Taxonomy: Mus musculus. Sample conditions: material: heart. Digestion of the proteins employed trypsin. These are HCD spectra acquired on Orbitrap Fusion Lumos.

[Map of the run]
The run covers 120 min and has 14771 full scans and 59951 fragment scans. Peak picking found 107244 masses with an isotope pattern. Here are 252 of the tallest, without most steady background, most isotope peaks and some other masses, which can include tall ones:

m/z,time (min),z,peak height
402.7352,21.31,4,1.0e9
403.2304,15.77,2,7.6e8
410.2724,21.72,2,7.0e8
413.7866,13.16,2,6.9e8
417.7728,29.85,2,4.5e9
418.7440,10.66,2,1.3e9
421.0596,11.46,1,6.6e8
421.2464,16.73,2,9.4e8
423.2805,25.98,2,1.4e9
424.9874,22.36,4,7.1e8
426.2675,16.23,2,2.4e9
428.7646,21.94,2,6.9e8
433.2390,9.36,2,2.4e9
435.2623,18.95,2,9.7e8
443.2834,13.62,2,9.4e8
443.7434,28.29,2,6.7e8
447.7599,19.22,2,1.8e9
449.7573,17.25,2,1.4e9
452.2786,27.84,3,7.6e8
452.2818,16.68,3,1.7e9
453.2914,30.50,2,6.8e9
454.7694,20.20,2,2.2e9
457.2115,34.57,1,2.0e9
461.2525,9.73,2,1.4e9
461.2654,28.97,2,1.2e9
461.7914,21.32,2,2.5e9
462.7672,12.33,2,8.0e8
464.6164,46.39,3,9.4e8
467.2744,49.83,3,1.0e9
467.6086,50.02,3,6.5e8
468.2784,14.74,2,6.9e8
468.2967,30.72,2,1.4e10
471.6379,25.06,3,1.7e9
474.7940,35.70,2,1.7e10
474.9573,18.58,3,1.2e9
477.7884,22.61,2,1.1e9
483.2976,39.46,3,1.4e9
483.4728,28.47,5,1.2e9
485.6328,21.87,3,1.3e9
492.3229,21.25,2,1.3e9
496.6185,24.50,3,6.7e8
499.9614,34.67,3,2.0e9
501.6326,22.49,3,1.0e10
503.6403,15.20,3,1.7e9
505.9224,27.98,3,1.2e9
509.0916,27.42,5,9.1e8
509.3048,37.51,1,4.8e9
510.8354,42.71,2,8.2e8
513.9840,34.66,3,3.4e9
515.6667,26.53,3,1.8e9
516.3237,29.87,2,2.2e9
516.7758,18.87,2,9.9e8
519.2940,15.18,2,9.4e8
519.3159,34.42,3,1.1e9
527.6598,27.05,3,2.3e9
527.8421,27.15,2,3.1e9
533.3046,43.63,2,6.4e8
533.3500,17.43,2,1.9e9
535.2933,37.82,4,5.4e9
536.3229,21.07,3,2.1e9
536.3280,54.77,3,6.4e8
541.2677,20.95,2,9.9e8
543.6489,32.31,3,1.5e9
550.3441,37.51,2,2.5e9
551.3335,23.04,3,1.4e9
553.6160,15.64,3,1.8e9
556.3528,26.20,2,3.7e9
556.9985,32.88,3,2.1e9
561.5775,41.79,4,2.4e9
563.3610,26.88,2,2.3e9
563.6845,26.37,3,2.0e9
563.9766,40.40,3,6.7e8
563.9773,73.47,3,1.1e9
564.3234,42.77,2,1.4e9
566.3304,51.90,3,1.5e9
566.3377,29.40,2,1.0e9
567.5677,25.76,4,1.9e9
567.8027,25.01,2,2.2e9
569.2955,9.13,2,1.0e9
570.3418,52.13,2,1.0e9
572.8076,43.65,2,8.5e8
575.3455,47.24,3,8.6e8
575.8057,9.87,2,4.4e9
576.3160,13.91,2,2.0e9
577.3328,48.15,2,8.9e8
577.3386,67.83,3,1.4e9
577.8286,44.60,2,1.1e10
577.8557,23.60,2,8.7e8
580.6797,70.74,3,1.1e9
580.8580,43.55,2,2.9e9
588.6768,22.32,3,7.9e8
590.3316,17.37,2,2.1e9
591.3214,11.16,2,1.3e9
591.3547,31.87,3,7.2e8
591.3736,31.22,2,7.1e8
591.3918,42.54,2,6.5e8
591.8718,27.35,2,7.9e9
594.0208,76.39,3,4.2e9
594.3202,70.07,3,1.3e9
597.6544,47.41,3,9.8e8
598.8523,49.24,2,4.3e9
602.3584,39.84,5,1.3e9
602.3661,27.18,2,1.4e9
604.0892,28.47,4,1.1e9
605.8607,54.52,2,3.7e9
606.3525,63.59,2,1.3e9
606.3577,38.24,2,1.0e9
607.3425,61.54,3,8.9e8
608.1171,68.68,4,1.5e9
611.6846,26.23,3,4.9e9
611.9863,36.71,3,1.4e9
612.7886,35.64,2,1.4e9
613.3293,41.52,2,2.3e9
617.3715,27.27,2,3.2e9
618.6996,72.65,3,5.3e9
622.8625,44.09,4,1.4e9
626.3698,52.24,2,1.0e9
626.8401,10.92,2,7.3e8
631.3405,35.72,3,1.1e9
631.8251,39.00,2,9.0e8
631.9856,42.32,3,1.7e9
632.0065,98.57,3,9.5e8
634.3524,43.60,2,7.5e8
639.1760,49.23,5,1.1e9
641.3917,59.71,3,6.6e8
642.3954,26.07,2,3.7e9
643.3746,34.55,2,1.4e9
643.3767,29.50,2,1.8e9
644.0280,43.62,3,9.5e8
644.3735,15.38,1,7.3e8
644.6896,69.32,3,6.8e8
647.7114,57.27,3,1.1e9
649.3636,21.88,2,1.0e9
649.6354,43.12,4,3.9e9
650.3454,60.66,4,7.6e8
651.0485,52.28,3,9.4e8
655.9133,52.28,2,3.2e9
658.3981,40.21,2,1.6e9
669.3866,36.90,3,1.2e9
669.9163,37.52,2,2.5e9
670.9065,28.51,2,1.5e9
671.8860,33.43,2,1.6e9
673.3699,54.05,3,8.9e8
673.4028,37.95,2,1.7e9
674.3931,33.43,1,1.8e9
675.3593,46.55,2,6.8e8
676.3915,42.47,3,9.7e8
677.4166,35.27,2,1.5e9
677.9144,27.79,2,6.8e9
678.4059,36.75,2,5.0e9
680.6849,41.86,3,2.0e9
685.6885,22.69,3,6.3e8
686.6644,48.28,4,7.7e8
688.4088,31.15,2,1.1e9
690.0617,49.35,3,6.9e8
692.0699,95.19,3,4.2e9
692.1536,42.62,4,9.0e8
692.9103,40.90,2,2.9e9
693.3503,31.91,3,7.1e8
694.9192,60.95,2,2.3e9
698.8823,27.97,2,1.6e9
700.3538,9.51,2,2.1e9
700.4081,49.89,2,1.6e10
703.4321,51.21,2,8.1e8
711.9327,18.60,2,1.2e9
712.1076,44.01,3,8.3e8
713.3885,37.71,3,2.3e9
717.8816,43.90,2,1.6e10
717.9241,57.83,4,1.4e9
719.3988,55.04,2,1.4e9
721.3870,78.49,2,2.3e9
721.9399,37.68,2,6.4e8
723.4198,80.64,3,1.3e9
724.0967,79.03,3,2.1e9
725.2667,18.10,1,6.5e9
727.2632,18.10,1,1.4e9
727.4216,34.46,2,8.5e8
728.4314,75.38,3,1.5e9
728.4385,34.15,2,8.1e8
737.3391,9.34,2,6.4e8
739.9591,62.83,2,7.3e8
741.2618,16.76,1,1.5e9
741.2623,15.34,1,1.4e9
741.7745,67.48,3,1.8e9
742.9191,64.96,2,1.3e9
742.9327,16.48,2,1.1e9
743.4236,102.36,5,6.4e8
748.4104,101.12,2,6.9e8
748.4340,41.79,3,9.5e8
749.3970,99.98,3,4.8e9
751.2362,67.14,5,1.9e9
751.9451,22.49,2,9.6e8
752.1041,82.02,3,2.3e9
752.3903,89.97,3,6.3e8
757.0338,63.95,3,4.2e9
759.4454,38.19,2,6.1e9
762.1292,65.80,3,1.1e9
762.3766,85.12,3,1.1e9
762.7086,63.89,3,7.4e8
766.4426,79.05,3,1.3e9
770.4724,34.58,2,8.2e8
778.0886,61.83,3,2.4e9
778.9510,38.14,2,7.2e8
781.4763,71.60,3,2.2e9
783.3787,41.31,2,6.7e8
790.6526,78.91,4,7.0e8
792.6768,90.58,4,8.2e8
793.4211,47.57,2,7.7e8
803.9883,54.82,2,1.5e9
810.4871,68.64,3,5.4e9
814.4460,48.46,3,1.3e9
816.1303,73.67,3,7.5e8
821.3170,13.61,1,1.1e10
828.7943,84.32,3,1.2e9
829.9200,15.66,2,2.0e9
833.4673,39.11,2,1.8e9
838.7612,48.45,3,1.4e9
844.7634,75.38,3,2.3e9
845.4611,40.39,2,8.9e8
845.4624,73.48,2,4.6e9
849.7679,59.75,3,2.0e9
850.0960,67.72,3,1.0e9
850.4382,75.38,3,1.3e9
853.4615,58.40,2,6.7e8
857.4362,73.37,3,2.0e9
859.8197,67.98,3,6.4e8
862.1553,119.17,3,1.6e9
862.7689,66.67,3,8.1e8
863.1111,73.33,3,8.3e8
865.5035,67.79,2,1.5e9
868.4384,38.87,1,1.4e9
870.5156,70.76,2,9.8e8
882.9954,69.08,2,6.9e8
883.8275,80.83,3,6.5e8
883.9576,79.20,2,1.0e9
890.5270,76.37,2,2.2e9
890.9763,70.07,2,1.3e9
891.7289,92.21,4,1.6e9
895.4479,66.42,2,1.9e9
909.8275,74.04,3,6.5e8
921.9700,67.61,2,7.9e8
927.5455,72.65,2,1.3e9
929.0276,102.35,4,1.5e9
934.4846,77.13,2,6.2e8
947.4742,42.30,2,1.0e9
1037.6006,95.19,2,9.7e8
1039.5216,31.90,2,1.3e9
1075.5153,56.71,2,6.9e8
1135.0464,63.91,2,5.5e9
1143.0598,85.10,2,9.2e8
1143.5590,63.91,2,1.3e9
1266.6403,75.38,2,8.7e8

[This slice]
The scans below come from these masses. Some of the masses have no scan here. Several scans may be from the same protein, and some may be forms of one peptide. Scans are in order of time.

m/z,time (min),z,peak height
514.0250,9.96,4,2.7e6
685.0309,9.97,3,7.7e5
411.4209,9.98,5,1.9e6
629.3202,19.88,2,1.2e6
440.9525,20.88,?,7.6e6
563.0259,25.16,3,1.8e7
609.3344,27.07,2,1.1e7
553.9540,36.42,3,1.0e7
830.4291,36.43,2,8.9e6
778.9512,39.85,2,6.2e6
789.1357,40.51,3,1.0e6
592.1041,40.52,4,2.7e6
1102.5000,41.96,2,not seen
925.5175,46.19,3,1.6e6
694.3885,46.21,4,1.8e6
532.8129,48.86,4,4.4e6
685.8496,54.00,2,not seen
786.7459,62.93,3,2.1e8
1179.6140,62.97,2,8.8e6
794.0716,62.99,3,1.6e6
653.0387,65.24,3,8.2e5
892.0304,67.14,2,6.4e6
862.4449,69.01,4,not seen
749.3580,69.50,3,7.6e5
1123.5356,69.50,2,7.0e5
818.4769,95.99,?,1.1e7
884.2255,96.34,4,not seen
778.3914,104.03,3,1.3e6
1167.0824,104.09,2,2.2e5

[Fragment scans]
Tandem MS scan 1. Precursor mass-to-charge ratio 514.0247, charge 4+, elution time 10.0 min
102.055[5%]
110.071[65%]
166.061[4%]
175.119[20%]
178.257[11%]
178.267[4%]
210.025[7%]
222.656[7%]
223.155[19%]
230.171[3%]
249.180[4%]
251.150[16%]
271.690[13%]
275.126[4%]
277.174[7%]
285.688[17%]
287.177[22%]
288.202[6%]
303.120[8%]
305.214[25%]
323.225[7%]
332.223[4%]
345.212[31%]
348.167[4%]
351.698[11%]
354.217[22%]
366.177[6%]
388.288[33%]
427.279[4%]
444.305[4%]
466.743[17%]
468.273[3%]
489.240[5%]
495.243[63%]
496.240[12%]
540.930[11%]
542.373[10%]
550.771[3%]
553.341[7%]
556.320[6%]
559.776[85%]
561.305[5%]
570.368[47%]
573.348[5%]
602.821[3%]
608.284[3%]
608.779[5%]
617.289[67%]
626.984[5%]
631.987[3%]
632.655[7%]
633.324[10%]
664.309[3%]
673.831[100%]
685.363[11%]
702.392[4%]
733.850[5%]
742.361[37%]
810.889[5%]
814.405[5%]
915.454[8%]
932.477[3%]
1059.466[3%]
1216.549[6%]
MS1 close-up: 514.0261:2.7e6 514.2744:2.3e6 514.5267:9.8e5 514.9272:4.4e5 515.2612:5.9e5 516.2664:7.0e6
Fragment matches:
m/z 175.119: y1
m/z 288.202: y2
m/z 444.305: y3
m/z 222.656: y3 2+
m/z 573.348: y4
m/z 287.177: y4 2+
m/z 702.392: y5
m/z 351.698: y5 2+
m/z 932.477: y7
m/z 466.743: y7 2+
m/z 559.776: y9 2+
m/z 617.289: y10 2+
m/z 673.831: y11 2+
m/z 742.361: y12 2+
m/z 495.243: y12 3+
m/z 810.889: y13 2+
m/z 540.930: y13 3+
m/z 570.368: b2
m/z 285.688: b2 2+
m/z 354.217: b3 2+
m/z 468.273: b5 2+
m/z 561.305: b7 2+
m/z 427.279: y3-NH3
m/z 556.320: y4-NH3
m/z 685.363: y5-NH3
m/z 814.405: y6-NH3
m/z 915.454: y7-NH3
m/z 550.771: y9-H2O 2+
m/z 1216.549: y10-NH3
m/z 608.284: y10-H2O 2+
m/z 608.779: y10-NH3 2+
m/z 733.850: y12-NH3 2+
m/z 553.341: b2-NH3
m/z 277.174: b2-NH3 2+
m/z 345.212: b3-H2O 2+
m/z 602.821: b8-H2O 2+
m/z 542.373: a2
m/z 223.155: int HL-CO
m/z 251.150: int HL
m/z 275.126: int HH
m/z 366.177: int HLD
m/z 102.055: imm. E
m/z 110.071: imm. H
m/z 305.214: whole tag
Plausible peptides:
* K(+304.21)HHLDGETEEERIR (98%)
From: Glutathione S-transferase Mu 1 (Gstm1, P10649)

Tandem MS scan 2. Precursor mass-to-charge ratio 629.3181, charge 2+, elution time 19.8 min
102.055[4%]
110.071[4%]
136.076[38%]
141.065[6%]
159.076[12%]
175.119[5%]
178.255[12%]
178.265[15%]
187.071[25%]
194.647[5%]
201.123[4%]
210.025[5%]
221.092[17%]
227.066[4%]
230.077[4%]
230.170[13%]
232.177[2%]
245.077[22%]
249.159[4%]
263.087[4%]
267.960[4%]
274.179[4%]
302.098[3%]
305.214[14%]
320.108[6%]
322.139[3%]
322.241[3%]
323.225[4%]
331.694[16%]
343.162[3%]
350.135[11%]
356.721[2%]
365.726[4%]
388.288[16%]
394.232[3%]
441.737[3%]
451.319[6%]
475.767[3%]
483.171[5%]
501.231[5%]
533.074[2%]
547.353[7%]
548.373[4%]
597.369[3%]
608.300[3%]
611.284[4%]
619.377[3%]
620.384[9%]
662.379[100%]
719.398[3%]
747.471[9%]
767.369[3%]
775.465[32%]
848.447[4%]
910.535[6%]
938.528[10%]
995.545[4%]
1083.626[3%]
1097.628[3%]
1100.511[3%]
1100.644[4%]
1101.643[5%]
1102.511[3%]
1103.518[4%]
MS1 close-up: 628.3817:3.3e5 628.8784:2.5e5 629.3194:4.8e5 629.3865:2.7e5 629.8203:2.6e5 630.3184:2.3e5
Fragment matches:
m/z 263.087: y2
m/z 320.108: y3
m/z 483.171: y4
m/z 547.353: b2
m/z 662.379: b3
m/z 775.465: b4
m/z 938.528: b5
m/z 995.545: b6
m/z 245.077: y2-H2O
m/z 302.098: y3-H2O
m/z 747.471: a4
m/z 910.535: a5
m/z 159.076: int GE-CO
m/z 187.071: int GE
m/z 221.092: int YG
m/z 230.077: int ND
m/z 343.162: int NDI
m/z 350.135: int YGE
m/z 102.055: imm. E
m/z 136.076: imm. Y
m/z 305.214: whole tag
Plausible peptides:
* K(+304.21)NDIYGED (70%)
From: Rab GDP dissociation inhibitor beta (Gdi2, Q61598), if the peptide is right

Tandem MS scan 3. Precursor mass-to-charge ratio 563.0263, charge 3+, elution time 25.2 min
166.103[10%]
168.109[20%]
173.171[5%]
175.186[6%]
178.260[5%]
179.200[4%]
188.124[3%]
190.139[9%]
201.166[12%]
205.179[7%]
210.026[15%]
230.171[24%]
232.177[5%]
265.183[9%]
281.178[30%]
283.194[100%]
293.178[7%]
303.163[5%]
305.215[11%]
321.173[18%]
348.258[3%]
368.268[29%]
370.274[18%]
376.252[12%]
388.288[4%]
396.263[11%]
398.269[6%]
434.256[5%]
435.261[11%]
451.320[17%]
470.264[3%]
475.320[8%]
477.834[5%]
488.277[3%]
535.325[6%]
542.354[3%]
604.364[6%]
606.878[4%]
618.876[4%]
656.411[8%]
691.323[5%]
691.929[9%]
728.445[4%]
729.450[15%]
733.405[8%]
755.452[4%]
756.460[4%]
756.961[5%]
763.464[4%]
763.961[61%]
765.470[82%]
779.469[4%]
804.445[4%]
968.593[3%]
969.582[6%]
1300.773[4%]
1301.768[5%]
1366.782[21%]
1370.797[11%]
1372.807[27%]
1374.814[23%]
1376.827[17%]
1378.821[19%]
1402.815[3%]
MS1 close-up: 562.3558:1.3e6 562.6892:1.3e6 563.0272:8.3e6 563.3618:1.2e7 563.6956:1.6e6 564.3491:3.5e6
Fragment matches:
m/z 451.320: y1
m/z 477.834: y3 2+
m/z 542.354: y4 2+
m/z 606.878: y5 2+
m/z 656.411: y6 2+
m/z 376.252: b1
m/z 475.320: b2
m/z 604.364: b3
m/z 733.405: b4
m/z 804.445: b5
m/z 618.876: b6 2+
m/z 348.258: a1
m/z 305.215: whole tag
Plausible peptides:
* (+304.21)-AVEEAK(+304.21)K(+304.21) (90%)
From: Alpha-aminoadipic semialdehyde dehydrogenase (Aldh7a1, Q9DBF1)

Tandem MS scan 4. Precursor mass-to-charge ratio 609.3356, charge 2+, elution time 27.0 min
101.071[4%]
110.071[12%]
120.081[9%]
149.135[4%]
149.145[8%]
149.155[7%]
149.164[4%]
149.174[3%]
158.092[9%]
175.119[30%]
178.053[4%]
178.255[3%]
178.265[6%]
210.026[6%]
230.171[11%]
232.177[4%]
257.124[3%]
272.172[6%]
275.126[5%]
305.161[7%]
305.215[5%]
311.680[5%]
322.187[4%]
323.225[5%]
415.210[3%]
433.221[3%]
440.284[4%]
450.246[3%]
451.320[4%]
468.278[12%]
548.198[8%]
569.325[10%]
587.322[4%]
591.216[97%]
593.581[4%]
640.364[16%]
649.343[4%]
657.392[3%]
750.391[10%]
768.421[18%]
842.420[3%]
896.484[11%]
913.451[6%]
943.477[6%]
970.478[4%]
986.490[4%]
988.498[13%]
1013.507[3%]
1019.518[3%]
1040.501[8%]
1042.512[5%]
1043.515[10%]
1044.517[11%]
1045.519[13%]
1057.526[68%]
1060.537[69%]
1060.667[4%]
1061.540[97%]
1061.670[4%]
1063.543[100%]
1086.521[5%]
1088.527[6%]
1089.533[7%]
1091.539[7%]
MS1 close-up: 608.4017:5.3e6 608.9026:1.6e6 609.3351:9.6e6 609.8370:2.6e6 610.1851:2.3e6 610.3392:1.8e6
Fragment matches:
m/z 175.119: y1
m/z 322.187: y2
m/z 450.246: y3
m/z 649.343: y5
m/z 750.391: y6
m/z 468.278: b1
m/z 569.325: b2
m/z 640.364: b3
m/z 768.421: b4
m/z 896.484: b5
m/z 158.092: y1-NH3
m/z 305.161: y2-NH3
m/z 433.221: y3-NH3
m/z 440.284: a1
m/z 101.071: imm. Q
m/z 120.081: imm. F
m/z 305.215: whole tag
Plausible peptides:
* (+304.21)-YTAQQFR (99%)
From: Mitochondrial import inner membrane translocase subunit Tim17-B (Timm17b, Q9Z0V7)

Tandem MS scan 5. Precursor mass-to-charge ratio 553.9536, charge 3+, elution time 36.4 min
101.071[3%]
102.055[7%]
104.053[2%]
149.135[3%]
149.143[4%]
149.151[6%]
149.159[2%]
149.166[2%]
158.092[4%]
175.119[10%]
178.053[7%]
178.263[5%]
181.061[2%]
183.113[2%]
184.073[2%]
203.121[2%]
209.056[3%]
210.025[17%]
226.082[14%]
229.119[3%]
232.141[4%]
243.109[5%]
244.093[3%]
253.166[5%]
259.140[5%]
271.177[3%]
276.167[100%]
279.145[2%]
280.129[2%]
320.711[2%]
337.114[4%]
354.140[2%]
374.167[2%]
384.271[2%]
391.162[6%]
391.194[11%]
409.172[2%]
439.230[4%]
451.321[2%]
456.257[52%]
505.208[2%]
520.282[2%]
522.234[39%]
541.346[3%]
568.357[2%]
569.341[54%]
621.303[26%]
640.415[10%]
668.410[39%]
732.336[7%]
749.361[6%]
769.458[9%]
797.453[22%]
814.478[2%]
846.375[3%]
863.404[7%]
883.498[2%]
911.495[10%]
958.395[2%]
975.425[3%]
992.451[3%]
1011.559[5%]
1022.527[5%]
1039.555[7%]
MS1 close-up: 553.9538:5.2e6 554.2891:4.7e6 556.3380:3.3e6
Fragment matches:
m/z 175.119: y1
m/z 276.167: y2
m/z 391.194: y3
m/z 522.234: y4
m/z 621.303: y5
m/z 749.361: y6
m/z 863.404: y7
m/z 992.451: y8
m/z 456.257: b4
m/z 569.341: b5
m/z 668.410: b6
m/z 797.453: b7
m/z 911.495: b8
m/z 1039.555: b9
m/z 520.282: b9 2+
m/z 158.092: y1-NH3
m/z 259.140: y2-NH3
m/z 374.167: y3-NH3
m/z 505.208: y4-NH3
m/z 732.336: y6-NH3
m/z 846.375: y7-NH3
m/z 975.425: y8-NH3
m/z 253.166: b2-NH3
m/z 439.230: b4-NH3
m/z 1022.527: b9-NH3
m/z 541.346: a5
m/z 640.415: a6
m/z 769.458: a7
m/z 883.498: a8
m/z 1011.559: a9
m/z 226.082: int EN-H2O
m/z 229.119: int DI
m/z 243.109: int NQ
m/z 244.093: int EN
m/z 101.071: imm. Q
m/z 102.055: imm. E
m/z 104.053: imm. M
Plausible peptides:
* IRADIVENQVMDTR (99%)
From: Glutathione S-transferase Mu 1 (Gstm1, P10649)

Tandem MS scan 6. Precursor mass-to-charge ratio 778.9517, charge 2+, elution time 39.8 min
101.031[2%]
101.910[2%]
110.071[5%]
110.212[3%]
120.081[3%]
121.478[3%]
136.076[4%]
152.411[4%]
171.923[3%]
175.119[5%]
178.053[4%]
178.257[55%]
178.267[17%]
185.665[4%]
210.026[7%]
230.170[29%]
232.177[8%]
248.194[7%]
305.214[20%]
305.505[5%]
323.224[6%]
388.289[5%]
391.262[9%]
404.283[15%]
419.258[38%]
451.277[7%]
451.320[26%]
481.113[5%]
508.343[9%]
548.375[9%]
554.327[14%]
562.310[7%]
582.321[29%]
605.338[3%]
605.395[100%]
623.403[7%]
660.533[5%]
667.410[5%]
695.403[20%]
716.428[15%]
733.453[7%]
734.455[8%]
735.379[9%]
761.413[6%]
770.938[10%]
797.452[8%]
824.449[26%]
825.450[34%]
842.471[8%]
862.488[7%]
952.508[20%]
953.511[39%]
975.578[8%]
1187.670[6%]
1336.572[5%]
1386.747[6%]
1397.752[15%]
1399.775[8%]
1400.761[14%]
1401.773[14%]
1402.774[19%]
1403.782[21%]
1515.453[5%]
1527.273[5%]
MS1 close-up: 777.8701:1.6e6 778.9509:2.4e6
Fragment matches:
m/z 451.320: y1
m/z 508.343: y2
m/z 605.395: y3
m/z 733.453: y4
m/z 862.488: y5
m/z 975.578: y6
m/z 419.258: b1
m/z 582.321: b2
m/z 695.403: b3
m/z 824.449: b4
m/z 952.508: b5
m/z 716.428: y4-NH3
m/z 391.262: a1
m/z 554.327: a2
m/z 667.410: a3
m/z 136.076: imm. Y
m/z 305.214: whole tag
Plausible peptides:
* (+304.21)-NYLEQPGK(+304.21) (99%)
From: Sarcoplasmic/endoplasmic reticulum calcium ATPase 2 (Atp2a2, O55143)

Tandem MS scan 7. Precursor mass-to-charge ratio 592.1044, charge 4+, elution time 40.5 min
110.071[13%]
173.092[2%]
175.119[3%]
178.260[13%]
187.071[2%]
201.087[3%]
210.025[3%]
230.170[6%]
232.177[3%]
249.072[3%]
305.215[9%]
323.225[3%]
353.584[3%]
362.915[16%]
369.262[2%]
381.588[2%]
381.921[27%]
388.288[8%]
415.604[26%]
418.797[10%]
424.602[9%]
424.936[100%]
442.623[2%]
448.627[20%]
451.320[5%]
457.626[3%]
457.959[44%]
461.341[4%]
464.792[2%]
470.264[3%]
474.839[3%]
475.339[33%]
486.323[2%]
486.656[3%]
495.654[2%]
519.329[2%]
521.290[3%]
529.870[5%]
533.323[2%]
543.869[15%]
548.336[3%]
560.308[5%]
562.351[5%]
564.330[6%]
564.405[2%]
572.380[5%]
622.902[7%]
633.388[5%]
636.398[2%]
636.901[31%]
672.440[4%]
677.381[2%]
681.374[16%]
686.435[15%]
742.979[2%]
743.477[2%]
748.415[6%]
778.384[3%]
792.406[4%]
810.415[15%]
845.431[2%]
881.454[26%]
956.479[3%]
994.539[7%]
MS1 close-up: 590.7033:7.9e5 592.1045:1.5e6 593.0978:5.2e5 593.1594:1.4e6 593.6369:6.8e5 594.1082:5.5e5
Fragment matches:
m/z 249.072: y2
m/z 681.374: y3
m/z 810.415: y4
m/z 881.454: y5
m/z 994.539: y6
m/z 369.262: b1 2+
m/z 418.797: b2 2+
m/z 475.339: b3 2+
m/z 543.869: b4 2+
m/z 362.915: b4 3+
m/z 572.380: b5 2+
m/z 381.921: b5 3+
m/z 636.901: b6 2+
m/z 424.936: b6 3+
m/z 686.435: b7 2+
m/z 457.959: b7 3+
m/z 742.979: b8 2+
m/z 495.654: b8 3+
m/z 519.329: b9 3+
m/z 562.351: b10 3+
m/z 792.406: y4-H2O
m/z 173.092: int AE-CO
m/z 187.071: int GE
m/z 201.087: int AE
m/z 548.336: int K(+304.21)D
m/z 633.388: int AEK(+304.21)
m/z 677.381: int EK(+304.21)D
m/z 748.415: int AEK(+304.21)D
m/z 110.071: imm. H
m/z 305.215: whole tag
m/z 743.477: b8 2+ isotope
Plausible peptides:
* (+304.21)-K(+304.21)VLHGEVIAEK(+304.21)DD (99%)
From: Very-long-chain (3R)-3-hydroxyacyl-CoA dehydratase 1 (Hacd1, Q9QY80)

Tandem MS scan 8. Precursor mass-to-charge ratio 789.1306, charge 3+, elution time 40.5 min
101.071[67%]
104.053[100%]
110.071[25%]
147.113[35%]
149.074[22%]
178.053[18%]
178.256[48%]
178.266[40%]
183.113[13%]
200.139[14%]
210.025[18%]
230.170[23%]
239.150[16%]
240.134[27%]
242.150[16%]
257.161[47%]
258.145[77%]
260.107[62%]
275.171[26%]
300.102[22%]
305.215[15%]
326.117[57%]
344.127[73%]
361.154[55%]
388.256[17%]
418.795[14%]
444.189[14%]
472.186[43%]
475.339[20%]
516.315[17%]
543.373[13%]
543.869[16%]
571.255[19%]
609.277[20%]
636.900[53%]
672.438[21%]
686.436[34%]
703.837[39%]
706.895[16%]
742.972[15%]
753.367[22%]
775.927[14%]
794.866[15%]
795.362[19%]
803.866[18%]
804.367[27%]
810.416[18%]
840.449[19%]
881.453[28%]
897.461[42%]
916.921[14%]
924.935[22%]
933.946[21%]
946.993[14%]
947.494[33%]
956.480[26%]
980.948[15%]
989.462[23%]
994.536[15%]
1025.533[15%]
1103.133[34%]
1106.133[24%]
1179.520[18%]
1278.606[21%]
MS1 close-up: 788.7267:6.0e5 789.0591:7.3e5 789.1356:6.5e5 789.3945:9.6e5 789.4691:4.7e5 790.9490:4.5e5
Same neutral mass as scan 7, at another charge and at about the same time. Recurring here: scan 7's b3 2+, b4 2+, b6 2+, b7 2+, b8 2+, y4, y5 and y6.
Fragment matches:
m/z 810.416: y4
m/z 881.453: y5
m/z 994.536: y6
m/z 418.795: b2 2+
m/z 475.339: b3 2+
m/z 543.869: b4 2+
m/z 636.900: b6 2+
m/z 686.436: b7 2+
m/z 742.972: b8 2+
m/z 110.071: imm. H
m/z 305.215: whole tag
Plausible peptides:
* (+304.21)-K(+304.21)VLHGEVIAEK(+304.21)DD (90%)
From: Very-long-chain (3R)-3-hydroxyacyl-CoA dehydratase 1 (Hacd1, Q9QY80)

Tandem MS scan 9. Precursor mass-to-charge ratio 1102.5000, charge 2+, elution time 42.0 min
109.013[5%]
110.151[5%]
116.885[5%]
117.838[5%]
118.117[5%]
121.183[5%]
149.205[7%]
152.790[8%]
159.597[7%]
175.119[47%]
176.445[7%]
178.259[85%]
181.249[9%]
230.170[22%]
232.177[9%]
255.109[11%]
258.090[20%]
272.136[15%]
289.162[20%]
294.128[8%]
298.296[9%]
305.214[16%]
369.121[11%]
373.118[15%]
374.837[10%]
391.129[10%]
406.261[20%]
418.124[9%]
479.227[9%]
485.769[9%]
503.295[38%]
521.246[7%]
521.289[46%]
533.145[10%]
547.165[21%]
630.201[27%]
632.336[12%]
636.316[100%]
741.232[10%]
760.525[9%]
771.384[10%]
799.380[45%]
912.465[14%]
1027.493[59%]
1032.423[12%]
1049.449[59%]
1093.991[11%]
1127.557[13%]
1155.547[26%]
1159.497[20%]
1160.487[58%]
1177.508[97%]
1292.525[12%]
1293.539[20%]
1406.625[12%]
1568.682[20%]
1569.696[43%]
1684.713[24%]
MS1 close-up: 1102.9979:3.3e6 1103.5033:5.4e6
Fragment matches:
m/z 175.119: y1
m/z 289.162: y2
m/z 503.295: y4
m/z 632.336: y5
m/z 1049.449: y8
m/z 1177.508: y9
m/z 1292.525: y10
m/z 1568.682: y12
m/z 406.261: b1
m/z 521.289: b2
m/z 636.316: b3
m/z 799.380: b4
m/z 912.465: b5
m/z 1027.493: b6
m/z 1155.547: b7
m/z 272.136: y2-NH3
m/z 1032.423: y8-NH3
m/z 1159.497: y9-H2O
m/z 1160.487: y9-NH3
m/z 771.384: a4
m/z 1127.557: a7
m/z 1093.991: precursor-NH3 2+
m/z 258.090: int PC(+57.02)
m/z 373.118: int C(+57.02)ET-H2O
m/z 391.129: int C(+57.02)ET
m/z 418.124: int PC(+57.02)C(+57.02)
m/z 547.165: int PC(+57.02)C(+57.02)E
m/z 305.214: whole tag
Plausible peptides:
* (+304.21)-TDDYLDQPC(+57.02)C(+57.02)ETINR (99%)
From: Rab GDP dissociation inhibitor beta (Gdi2, Q61598)

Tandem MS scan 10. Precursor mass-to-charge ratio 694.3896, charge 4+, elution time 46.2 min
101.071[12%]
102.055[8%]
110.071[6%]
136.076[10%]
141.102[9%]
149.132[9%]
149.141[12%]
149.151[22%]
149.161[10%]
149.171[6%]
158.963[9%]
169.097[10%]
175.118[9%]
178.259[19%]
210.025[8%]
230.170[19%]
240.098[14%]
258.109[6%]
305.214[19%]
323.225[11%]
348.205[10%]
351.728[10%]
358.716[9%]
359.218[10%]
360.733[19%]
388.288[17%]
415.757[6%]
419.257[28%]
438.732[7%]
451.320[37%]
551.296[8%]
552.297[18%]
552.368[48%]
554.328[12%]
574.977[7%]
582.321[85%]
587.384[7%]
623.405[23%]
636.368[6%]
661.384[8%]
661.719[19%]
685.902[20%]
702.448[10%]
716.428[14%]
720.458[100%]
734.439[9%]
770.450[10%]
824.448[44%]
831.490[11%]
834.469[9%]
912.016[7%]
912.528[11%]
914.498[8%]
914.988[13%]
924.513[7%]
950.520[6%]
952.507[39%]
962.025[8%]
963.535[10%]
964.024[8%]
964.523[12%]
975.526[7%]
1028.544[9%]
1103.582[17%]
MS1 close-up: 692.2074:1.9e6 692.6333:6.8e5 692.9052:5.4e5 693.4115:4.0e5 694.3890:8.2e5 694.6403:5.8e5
Relative to scan 6, the neutral mass is about 1217.64 Da heavier. Recurring here: scan 6's b1, b2, b4, b5 and y1.
Fragment matches:
m/z 451.320: y1
m/z 552.368: y2
m/z 623.405: y3
m/z 720.458: y4
m/z 360.733: y4 2+
m/z 912.016: y11 2+
m/z 419.257: b1
m/z 582.321: b2
m/z 824.448: b4
m/z 952.507: b5
m/z 834.469: b9 2+
m/z 964.024: b11 2+
m/z 702.448: y4-H2O
m/z 351.728: y4-H2O 2+
m/z 831.490: y5-NH3
m/z 415.757: y5-H2O 2+
m/z 1103.582: b14-NH3 2+
m/z 554.328: a2
m/z 924.513: a5
m/z 141.102: int PA-CO
m/z 169.097: int PA
m/z 240.098: int EQ-H2O
m/z 258.109: int EQ
m/z 587.384: int PGK(+304.21)
m/z 716.428: int PGK(+304.21)E
m/z 975.526: int PGK(+304.21)EC(+57.02)V
m/z 101.071: imm. Q
m/z 102.055: imm. E
m/z 136.076: imm. Y
m/z 305.214: whole tag
m/z 964.523: b11 2+ isotope
Plausible peptides:
* (+304.21)-NYLEQPGK(+304.21)EC(+57.02)VQPATK(+304.21) (99%)
From: Sarcoplasmic/endoplasmic reticulum calcium ATPase 2 (Atp2a2, O55143)

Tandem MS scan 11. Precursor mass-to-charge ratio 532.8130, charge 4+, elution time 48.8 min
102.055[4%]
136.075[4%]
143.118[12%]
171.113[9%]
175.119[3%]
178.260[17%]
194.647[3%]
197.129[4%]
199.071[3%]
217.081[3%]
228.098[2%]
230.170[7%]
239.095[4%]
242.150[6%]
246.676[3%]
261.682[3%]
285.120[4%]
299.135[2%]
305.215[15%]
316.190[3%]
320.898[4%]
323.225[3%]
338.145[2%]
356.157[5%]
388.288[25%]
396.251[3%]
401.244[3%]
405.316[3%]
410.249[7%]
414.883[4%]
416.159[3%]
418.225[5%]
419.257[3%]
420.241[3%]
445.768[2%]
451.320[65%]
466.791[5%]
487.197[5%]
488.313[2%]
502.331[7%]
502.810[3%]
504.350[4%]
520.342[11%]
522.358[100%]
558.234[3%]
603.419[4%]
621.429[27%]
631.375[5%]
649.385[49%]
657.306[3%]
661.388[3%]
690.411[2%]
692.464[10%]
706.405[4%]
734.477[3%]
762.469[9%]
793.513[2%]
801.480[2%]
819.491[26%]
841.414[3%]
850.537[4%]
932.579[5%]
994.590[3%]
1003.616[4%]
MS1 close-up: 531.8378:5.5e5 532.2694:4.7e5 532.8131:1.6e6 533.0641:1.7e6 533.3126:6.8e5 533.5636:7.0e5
Fragment matches:
m/z 451.320: y1
m/z 522.358: y2
m/z 261.682: y2 2+
m/z 621.429: y3
m/z 692.464: y4
m/z 793.513: y5
m/z 850.537: y6
m/z 994.590: y8
m/z 520.342: b2
m/z 649.385: b3
m/z 762.469: b4
m/z 819.491: b5
m/z 410.249: b5 2+
m/z 932.579: b6
m/z 466.791: b6 2+
m/z 1003.616: b7
m/z 504.350: y2-H2O
m/z 603.419: y3-H2O
m/z 502.331: b2-H2O
m/z 631.375: b3-H2O
m/z 316.190: b3-H2O 2+
m/z 801.480: b5-H2O
m/z 401.244: b5-H2O 2+
m/z 405.316: a1
m/z 734.477: a4
m/z 143.118: int IG-CO
m/z 171.113: int IG
m/z 199.071: int SE-H2O
m/z 217.081: int SE
m/z 242.150: int GIA
m/z 102.055: imm. E
m/z 305.215: whole tag
Plausible peptides:
* K(+304.21)SEIGIAMGSGTAVAK(+304.21) (95%)
From: Sarcoplasmic/endoplasmic reticulum calcium ATPase 2 (Atp2a2, O55143)

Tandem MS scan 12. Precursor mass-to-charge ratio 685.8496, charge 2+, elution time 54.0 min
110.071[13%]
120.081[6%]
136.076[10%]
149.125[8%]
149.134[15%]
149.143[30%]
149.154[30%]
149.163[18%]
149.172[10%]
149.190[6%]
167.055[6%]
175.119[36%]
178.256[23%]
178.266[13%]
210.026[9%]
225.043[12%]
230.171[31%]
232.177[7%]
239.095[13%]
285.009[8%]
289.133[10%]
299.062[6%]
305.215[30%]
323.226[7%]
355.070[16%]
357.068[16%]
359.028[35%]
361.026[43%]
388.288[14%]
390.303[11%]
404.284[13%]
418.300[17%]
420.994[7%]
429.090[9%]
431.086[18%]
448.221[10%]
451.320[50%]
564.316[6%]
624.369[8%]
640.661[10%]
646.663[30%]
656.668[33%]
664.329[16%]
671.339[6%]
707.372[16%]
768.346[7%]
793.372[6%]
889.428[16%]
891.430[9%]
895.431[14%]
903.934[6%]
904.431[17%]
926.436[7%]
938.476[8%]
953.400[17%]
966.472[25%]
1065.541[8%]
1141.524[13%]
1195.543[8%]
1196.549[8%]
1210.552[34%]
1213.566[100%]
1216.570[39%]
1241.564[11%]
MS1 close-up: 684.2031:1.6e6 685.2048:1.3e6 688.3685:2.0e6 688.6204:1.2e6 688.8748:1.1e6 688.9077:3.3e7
Fragment matches:
m/z 175.119: y1
m/z 664.329: y6
m/z 793.372: y7
m/z 953.400: y8
m/z 418.300: b1
m/z 707.372: b3
m/z 895.431: b5
m/z 966.472: b6
m/z 1065.541: b7
m/z 289.133: y2-NH3
m/z 390.303: a1
m/z 938.476: a6
m/z 305.215: whole tag
Plausible peptides:
* (+304.21)-IC(+57.02)EMGAVMR (99%)
From: Suppressor of IKBKE 1 (Sike1, Q9CPR7)

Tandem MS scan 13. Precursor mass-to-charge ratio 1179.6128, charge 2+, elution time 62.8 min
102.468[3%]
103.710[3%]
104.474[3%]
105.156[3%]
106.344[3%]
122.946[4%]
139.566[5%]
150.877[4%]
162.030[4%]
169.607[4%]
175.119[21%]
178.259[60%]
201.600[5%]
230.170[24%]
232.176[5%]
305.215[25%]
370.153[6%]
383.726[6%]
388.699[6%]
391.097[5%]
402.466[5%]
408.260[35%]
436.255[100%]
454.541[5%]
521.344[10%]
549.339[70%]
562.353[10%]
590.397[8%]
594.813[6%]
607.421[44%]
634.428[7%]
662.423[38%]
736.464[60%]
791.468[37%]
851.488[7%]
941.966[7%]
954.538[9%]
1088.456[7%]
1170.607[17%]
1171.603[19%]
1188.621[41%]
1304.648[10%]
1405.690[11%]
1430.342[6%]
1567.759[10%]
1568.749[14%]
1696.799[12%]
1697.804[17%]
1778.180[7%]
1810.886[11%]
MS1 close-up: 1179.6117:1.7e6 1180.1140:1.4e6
Fragment matches:
m/z 175.119: y1
m/z 607.421: y2
m/z 736.464: y3
m/z 851.488: y4
m/z 1188.621: y7
m/z 594.813: y7 2+
m/z 1567.759: y10
m/z 1696.799: y11
m/z 436.255: b1
m/z 549.339: b2
m/z 662.423: b3
m/z 791.468: b4
m/z 954.538: b5
m/z 1170.607: b7
m/z 590.397: y2-NH3
m/z 408.260: a1
m/z 521.344: a2
m/z 634.428: a3
m/z 562.353: int EK(+304.21)
m/z 305.215: whole tag
m/z 1171.603: b7 isotope
m/z 1568.749: y10 isotope
m/z 1697.804: y11 isotope
Plausible peptides:
* (+304.21)-MLLEYTDSSYDEK(+304.21)R (99%)
From: Glutathione S-transferase Mu 1 (Gstm1, P10649)

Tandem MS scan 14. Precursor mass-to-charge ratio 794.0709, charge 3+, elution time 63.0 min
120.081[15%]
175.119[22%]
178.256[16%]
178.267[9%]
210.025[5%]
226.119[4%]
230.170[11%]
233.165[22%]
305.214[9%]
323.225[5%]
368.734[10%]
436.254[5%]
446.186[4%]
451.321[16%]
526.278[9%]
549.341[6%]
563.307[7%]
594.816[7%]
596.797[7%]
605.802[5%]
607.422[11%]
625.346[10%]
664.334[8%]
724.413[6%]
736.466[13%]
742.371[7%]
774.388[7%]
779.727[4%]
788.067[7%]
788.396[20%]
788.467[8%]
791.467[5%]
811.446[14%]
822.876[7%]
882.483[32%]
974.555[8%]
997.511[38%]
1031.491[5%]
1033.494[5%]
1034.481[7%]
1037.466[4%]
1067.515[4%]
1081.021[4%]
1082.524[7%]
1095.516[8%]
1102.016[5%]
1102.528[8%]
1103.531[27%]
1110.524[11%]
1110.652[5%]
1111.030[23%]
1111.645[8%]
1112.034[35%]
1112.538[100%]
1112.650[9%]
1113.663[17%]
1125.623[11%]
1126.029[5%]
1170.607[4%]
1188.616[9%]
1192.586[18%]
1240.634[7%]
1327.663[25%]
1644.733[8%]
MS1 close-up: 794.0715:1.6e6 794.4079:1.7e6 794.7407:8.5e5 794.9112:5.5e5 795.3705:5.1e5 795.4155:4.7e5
Against scan 13, this peptide measures about 21.98 Da heavier. Recurring here: that scan's b1, b2, b4, y1, y2, y3, y7 and y7 2+. Moved by the same mass: scan 13's b7 to 1192.586.
Fragment matches:
m/z 175.119: y1
m/z 607.422: y2
m/z 736.466: y3
m/z 368.734: y3 2+
m/z 1188.616: y7
m/z 594.816: y7 2+
m/z 436.254: b1
m/z 549.341: b2
m/z 791.467: b4
m/z 1192.586: b7
m/z 1644.733: b11
m/z 1103.531: b13 2+
m/z 997.511: y5-NH3
m/z 1170.607: y7-H2O
m/z 788.067: precursor-H2O 3+
m/z 788.396: precursor-NH3 3+
m/z 305.214: whole tag
Plausible peptides:
* (+304.21)-MLLEYTDSSYDEK(+304.21)R, carrying a sodium ion in place of a proton (+21.982 Da) at an undetermined site (90%)
From: Glutathione S-transferase Mu 1 (Gstm1, P10649)

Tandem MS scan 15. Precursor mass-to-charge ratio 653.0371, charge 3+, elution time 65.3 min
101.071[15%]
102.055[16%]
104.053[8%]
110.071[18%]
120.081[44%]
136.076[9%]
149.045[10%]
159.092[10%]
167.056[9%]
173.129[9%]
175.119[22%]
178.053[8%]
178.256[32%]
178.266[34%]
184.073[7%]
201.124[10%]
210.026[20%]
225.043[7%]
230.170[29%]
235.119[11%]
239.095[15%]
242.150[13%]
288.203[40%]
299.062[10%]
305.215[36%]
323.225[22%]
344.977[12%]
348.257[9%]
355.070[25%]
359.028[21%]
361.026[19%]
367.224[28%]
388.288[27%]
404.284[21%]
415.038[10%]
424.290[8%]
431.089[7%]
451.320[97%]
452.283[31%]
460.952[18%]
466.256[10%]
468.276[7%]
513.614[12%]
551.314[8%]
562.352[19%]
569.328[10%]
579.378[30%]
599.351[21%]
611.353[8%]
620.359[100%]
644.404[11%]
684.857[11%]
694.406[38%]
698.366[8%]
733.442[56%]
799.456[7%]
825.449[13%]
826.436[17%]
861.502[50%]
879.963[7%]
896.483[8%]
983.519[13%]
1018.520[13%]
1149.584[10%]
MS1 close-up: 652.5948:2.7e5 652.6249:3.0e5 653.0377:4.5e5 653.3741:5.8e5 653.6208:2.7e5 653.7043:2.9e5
Fragment matches:
m/z 451.320: y1
m/z 579.378: y2
m/z 694.406: y3
m/z 825.449: y4
m/z 896.483: y5
m/z 983.519: y6
m/z 404.284: b1
m/z 620.359: b3
m/z 733.442: b4
m/z 861.502: b5
m/z 562.352: y2-NH3
m/z 101.071: imm. Q
m/z 102.055: imm. E
m/z 104.053: imm. M
m/z 305.215: whole tag
Plausible peptides:
* (+304.21)-VSELQLSAMDQK(+304.21) (99%)
From: Mitotic spindle assembly checkpoint protein MAD1 (Mad1l1, Q9WTX8)

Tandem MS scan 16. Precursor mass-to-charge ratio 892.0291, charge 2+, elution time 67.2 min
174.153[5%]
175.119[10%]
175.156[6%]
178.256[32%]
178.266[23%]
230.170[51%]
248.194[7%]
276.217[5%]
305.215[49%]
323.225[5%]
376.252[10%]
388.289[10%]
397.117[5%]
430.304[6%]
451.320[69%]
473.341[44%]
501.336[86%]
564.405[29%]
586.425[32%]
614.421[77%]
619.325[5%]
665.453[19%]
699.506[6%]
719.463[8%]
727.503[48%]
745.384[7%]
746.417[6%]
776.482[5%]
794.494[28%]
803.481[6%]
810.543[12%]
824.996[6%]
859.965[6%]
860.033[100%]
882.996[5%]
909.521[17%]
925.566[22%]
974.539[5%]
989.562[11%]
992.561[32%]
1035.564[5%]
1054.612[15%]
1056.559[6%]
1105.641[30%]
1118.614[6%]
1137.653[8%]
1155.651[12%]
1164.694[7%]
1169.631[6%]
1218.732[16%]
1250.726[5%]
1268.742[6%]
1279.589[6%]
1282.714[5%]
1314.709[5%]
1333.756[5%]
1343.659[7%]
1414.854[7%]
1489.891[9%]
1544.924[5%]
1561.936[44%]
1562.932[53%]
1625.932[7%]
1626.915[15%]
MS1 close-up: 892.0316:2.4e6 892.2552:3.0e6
Fragment matches:
m/z 451.320: y1
m/z 564.405: y2
m/z 665.453: y3
m/z 794.494: y4
m/z 909.521: y5
m/z 1056.559: y6
m/z 1169.631: y7
m/z 1282.714: y8
m/z 501.336: b2
m/z 614.421: b3
m/z 727.503: b4
m/z 989.562: b6
m/z 1118.614: b7
m/z 776.482: y4-H2O
m/z 992.561: y6-CH4SO
m/z 1105.641: y7-CH4SO
m/z 1218.732: y8-CH4SO
m/z 810.543: b5-CH4SO
m/z 925.566: b6-CH4SO
m/z 1054.612: b7-CH4SO
m/z 1268.742: b9-CH4SO
m/z 473.341: a2
m/z 586.425: a3
m/z 699.506: a4
m/z 860.033: precursor-CH4SO 2+
m/z 305.215: whole tag
Plausible peptides:
* (+304.21)-PVILM(+15.99)DETLK(+304.21) (99%)
From: Sarcoplasmic/endoplasmic reticulum calcium ATPase 2 (Atp2a2, O55143)

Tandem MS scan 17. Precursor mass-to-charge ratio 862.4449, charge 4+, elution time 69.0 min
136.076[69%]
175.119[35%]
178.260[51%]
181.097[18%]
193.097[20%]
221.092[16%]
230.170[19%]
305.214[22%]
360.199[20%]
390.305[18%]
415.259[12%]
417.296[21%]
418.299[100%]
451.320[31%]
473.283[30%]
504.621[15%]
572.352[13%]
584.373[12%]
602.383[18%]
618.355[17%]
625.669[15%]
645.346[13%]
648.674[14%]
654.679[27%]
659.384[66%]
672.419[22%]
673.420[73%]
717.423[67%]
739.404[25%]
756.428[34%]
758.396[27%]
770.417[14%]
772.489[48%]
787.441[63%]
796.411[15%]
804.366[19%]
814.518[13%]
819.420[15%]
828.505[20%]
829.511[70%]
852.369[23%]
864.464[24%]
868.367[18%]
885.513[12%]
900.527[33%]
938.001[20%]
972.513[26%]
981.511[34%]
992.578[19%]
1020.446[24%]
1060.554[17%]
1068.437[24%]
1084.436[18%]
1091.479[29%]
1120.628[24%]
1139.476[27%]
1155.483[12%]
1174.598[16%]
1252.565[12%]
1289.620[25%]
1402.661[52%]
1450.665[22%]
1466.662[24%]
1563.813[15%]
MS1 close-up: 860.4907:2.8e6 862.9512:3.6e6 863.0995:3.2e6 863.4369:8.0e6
Fragment matches:
m/z 175.119: y1
m/z 360.199: y3
m/z 473.283: y4
m/z 572.352: y5
m/z 659.384: y6
m/z 787.441: y7
m/z 900.527: y8
m/z 1060.554: y9
m/z 1174.598: y10
m/z 1289.620: y11
m/z 739.404: b3
m/z 756.428: b7 2+
m/z 504.621: b7 3+
m/z 864.464: b9 2+
m/z 938.001: b10 2+
m/z 625.669: b10 3+
m/z 981.511: b11 2+
m/z 654.679: b11 3+
m/z 758.396: b14 3+
m/z 796.411: b15 3+
m/z 770.417: y7-NH3
m/z 972.513: b11-H2O 2+
m/z 136.076: imm. Y
m/z 305.214: whole tag
Plausible peptides:
* (+304.21)-RYDK(+304.21)PQDSEFSPVDNC(+57.02)LQSVLGQR (99%)
From: Striatin-interacting proteins 2 (Strip2, Q8C9H6)
Apparently also in the isolation window: (+304.21)-IPSAVGYQPTLATDMGTM(+15.99)QER, 3+, precursor 862.77. Ions: b3 602.383, b4 673.420, b5 772.489, b6 829.511, y7 868.367, b7 992.578, y9 1084.436, b8 1120.628, y10 1155.483, y13 1466.662

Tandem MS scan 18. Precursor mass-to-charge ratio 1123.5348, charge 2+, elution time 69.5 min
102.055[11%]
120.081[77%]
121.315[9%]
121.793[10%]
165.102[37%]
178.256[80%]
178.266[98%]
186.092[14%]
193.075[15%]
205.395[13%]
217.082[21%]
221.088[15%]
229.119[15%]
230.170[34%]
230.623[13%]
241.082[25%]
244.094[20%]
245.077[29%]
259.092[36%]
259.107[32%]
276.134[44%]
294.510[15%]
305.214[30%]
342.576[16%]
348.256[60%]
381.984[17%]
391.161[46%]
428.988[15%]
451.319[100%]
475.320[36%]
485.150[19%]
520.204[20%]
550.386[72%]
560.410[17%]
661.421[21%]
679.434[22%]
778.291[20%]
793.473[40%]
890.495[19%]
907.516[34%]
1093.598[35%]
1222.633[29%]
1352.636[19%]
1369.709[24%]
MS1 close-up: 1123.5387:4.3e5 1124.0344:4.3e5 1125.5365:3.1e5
Fragment matches:
m/z 451.319: y1
m/z 550.386: y2
m/z 679.434: y3
m/z 793.473: y4
m/z 907.516: y5
m/z 1093.598: y6
m/z 1222.633: y7
m/z 1369.709: y8
m/z 276.134: b2
m/z 391.161: b3
m/z 520.204: b4
m/z 778.291: b6
m/z 661.421: y3-H2O
m/z 890.495: y5-NH3
m/z 259.107: b2-NH3
m/z 217.082: int DE-CO
m/z 229.119: int EV
m/z 241.082: int EE-H2O
m/z 244.094: int QD
m/z 245.077: int DE
m/z 259.092: int EE
m/z 102.055: imm. E
m/z 120.081: imm. F
m/z 305.214: whole tag
Plausible peptides:
* FQDEEEVFEWNNEVK(+304.21) (99%)
From: Alpha-aminoadipic semialdehyde dehydrogenase (Aldh7a1, Q9DBF1)

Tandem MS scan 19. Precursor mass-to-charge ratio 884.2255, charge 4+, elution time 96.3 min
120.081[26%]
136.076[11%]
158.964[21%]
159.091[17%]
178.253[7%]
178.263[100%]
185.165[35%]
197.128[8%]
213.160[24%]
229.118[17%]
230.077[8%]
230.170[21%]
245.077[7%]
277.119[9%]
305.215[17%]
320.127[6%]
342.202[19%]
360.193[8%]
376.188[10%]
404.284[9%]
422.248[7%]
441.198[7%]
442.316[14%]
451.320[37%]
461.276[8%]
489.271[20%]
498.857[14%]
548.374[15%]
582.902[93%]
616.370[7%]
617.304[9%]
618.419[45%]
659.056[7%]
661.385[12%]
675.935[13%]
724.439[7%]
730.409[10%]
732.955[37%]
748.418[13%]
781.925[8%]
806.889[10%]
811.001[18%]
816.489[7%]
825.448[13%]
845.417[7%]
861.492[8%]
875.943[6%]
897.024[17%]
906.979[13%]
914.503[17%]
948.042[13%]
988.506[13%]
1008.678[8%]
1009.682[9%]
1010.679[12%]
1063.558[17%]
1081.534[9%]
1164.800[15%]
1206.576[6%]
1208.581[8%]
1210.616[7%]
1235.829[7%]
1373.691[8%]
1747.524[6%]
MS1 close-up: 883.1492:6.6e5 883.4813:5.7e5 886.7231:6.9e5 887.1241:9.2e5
Fragment matches:
m/z 451.320: y1
m/z 442.316: y2 2+
m/z 498.857: y3 2+
m/z 1164.800: y5
m/z 582.902: y5 2+
m/z 1235.829: y6
m/z 618.419: y6 2+
m/z 675.935: y7 2+
m/z 732.955: y8 2+
m/z 811.001: y10 2+
m/z 897.024: y12 2+
m/z 213.160: b2
m/z 342.202: b3
m/z 489.271: b4
m/z 730.409: b6
m/z 1208.581: b10
m/z 724.439: y8-NH3 2+
m/z 185.165: a2
m/z 461.276: a4
m/z 229.118: int VE
m/z 230.077: int ND
m/z 245.077: int DE
m/z 277.119: int EF
m/z 320.127: int TAM(+15.99)
m/z 376.188: int VEF
m/z 120.081: imm. F
m/z 305.215: whole tag
Plausible peptides:
* IVEFLQSFDEITAM(+15.99)TGDGVNDAPALK(+304.21)K(+304.21) (99%)
From: Sarcoplasmic/endoplasmic reticulum calcium ATPase 2 (Atp2a2, O55143)

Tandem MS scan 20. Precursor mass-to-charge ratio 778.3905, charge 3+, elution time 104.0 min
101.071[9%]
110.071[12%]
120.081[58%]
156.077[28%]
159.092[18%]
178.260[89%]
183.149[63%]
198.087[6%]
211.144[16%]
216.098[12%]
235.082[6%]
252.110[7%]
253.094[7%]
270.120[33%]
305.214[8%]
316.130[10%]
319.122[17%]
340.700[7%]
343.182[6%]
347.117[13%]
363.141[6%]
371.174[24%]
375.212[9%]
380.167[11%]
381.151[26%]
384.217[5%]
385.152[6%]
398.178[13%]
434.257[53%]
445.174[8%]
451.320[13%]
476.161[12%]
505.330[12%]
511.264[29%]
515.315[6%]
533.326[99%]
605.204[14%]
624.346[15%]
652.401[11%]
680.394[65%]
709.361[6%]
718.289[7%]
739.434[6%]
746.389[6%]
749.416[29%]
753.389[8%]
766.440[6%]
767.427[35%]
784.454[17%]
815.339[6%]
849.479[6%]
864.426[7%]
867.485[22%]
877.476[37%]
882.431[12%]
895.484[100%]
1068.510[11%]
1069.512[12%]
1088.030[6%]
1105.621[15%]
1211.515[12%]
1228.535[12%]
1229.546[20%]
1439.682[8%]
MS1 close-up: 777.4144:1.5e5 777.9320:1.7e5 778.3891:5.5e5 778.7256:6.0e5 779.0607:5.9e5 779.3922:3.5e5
Fragment matches:
m/z 156.077: y1
m/z 270.120: y2
m/z 398.178: y3
m/z 511.264: y4
m/z 624.346: y5
m/z 753.389: y6
m/z 882.431: y7
m/z 1068.510: y8
m/z 1228.535: y9
m/z 434.257: b1
m/z 533.326: b2
m/z 680.394: b3
m/z 767.427: b4
m/z 895.484: b5
m/z 1105.621: b7
m/z 252.110: y2-H2O
m/z 253.094: y2-NH3
m/z 380.167: y3-H2O
m/z 381.151: y3-NH3
m/z 864.426: y7-H2O
m/z 1211.515: y9-NH3
m/z 515.315: b2-H2O
m/z 749.416: b4-H2O
m/z 877.476: b5-H2O
m/z 505.330: a2
m/z 652.401: a3
m/z 739.434: a4
m/z 867.485: a5
m/z 183.149: int PI-CO
m/z 198.087: int SQ-H2O
m/z 211.144: int PI
m/z 216.098: int SQ
m/z 316.130: int WE
m/z 319.122: int C(+57.02)W-CO
m/z 347.117: int C(+57.02)W
m/z 371.174: int PIC(+57.02)
m/z 445.174: int WEE
m/z 476.161: int C(+57.02)WE
m/z 605.204: int C(+57.02)WEE
m/z 815.339: int PIC(+57.02)WEE
m/z 101.071: imm. Q
m/z 110.071: imm. H
m/z 120.081: imm. F
m/z 159.092: imm. W
m/z 305.214: whole tag
m/z 1069.512: y8 isotope
Plausible peptides:
* (+304.21)-EVFSQPIC(+57.02)WEELLQNH (99%)
From: Striatin-interacting proteins 2 (Strip2, Q8C9H6)

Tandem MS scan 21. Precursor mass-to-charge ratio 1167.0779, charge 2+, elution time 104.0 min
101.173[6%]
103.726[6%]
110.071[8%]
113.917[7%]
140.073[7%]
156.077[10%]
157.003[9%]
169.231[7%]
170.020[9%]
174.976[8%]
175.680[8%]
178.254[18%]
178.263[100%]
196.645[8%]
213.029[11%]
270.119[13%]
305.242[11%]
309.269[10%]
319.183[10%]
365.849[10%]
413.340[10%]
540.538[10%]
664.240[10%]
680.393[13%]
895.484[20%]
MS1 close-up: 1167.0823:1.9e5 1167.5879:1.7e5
Same neutral mass as scan 20, at another charge and at about the same time. Shared peaks include scan 20's b3, b5, y1 and y2.
Fragment matches:
m/z 156.077: y1
m/z 270.119: y2
m/z 680.393: b3
m/z 895.484: b5
m/z 110.071: imm. H
Plausible peptides:
* (+304.21)-EVFSQPIC(+57.02)WEELLQNH (90%)
From: Striatin-interacting proteins 2 (Strip2, Q8C9H6)

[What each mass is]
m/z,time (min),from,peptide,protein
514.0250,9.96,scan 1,K(+304.21)HHLDGETEEERIR,Gstm1
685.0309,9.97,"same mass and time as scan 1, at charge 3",K(+304.21)HHLDGETEEERIR,Gstm1
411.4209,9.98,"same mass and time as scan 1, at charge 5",K(+304.21)HHLDGETEEERIR,Gstm1
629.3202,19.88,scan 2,K(+304.21)NDIYGED (uncertain),"Gdi2, if the peptide is right"
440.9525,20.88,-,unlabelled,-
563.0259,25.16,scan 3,(+304.21)-AVEEAK(+304.21)K(+304.21),Aldh7a1
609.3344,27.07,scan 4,(+304.21)-YTAQQFR,Timm17b
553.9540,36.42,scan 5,IRADIVENQVMDTR,Gstm1
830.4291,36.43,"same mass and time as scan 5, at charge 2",IRADIVENQVMDTR,Gstm1
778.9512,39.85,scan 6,(+304.21)-NYLEQPGK(+304.21),Atp2a2
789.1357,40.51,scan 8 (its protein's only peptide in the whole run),(+304.21)-K(+304.21)VLHGEVIAEK(+304.21)DD,Hacd1 (rests on one peptide)
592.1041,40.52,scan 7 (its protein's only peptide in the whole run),(+304.21)-K(+304.21)VLHGEVIAEK(+304.21)DD,Hacd1 (rests on one peptide)
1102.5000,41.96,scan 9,(+304.21)-TDDYLDQPC(+57.02)C(+57.02)ETINR,Gdi2
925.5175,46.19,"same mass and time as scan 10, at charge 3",(+304.21)-NYLEQPGK(+304.21)EC(+57.02)VQPATK(+304.21),Atp2a2
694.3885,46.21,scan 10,(+304.21)-NYLEQPGK(+304.21)EC(+57.02)VQPATK(+304.21),Atp2a2
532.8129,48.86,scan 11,K(+304.21)SEIGIAMGSGTAVAK(+304.21),Atp2a2
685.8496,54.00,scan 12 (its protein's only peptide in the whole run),(+304.21)-IC(+57.02)EMGAVMR,Sike1 (rests on one peptide)
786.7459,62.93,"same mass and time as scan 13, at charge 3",(+304.21)-MLLEYTDSSYDEK(+304.21)R,Gstm1
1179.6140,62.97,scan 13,(+304.21)-MLLEYTDSSYDEK(+304.21)R,Gstm1
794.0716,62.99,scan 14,"(+304.21)-MLLEYTDSSYDEK(+304.21)R and a sodium ion in place of a proton (+21.982 Da), position not fixed by the fragments",Gstm1
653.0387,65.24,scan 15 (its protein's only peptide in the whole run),(+304.21)-VSELQLSAMDQK(+304.21),Mad1l1 (rests on one peptide)
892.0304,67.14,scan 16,(+304.21)-PVILM(+15.99)DETLK(+304.21),Atp2a2
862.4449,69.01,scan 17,(+304.21)-RYDK(+304.21)PQDSEFSPVDNC(+57.02)LQSVLGQR,Strip2
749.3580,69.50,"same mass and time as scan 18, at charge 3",FQDEEEVFEWNNEVK(+304.21),Aldh7a1
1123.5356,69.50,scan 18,FQDEEEVFEWNNEVK(+304.21),Aldh7a1
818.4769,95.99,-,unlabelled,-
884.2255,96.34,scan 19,IVEFLQSFDEITAM(+15.99)TGDGVNDAPALK(+304.21)K(+304.21),Atp2a2
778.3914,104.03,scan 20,(+304.21)-EVFSQPIC(+57.02)WEELLQNH,Strip2
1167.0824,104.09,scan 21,(+304.21)-EVFSQPIC(+57.02)WEELLQNH,Strip2

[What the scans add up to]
- Scans 1, 5, 13 and 14: 3 peptides of Glutathione S-transferase Mu 1 (Gstm1, P10649). These scans cover residues 19-32 and 83-108 of its 218 residues.
- Scans 3 and 18: 2 peptides of Alpha-aminoadipic semialdehyde dehydrogenase (Aldh7a1, Q9DBF1). These scans cover residues 384-390 and 438-452 of its 539 residues.
- Scans 6, 10, 11, 16 and 19: 5 peptides of Sarcoplasmic/endoplasmic reticulum calcium ATPase 2 (Atp2a2, O55143). These scans cover residues 686-727, 975-984 and 989-1004 of its 1044 residues.
- Scans 17, 20 and 21: 2 peptides of Striatin-interacting proteins 2 (Strip2, Q8C9H6). These scans cover residues 788-811 and 829-844 of its 844 residues.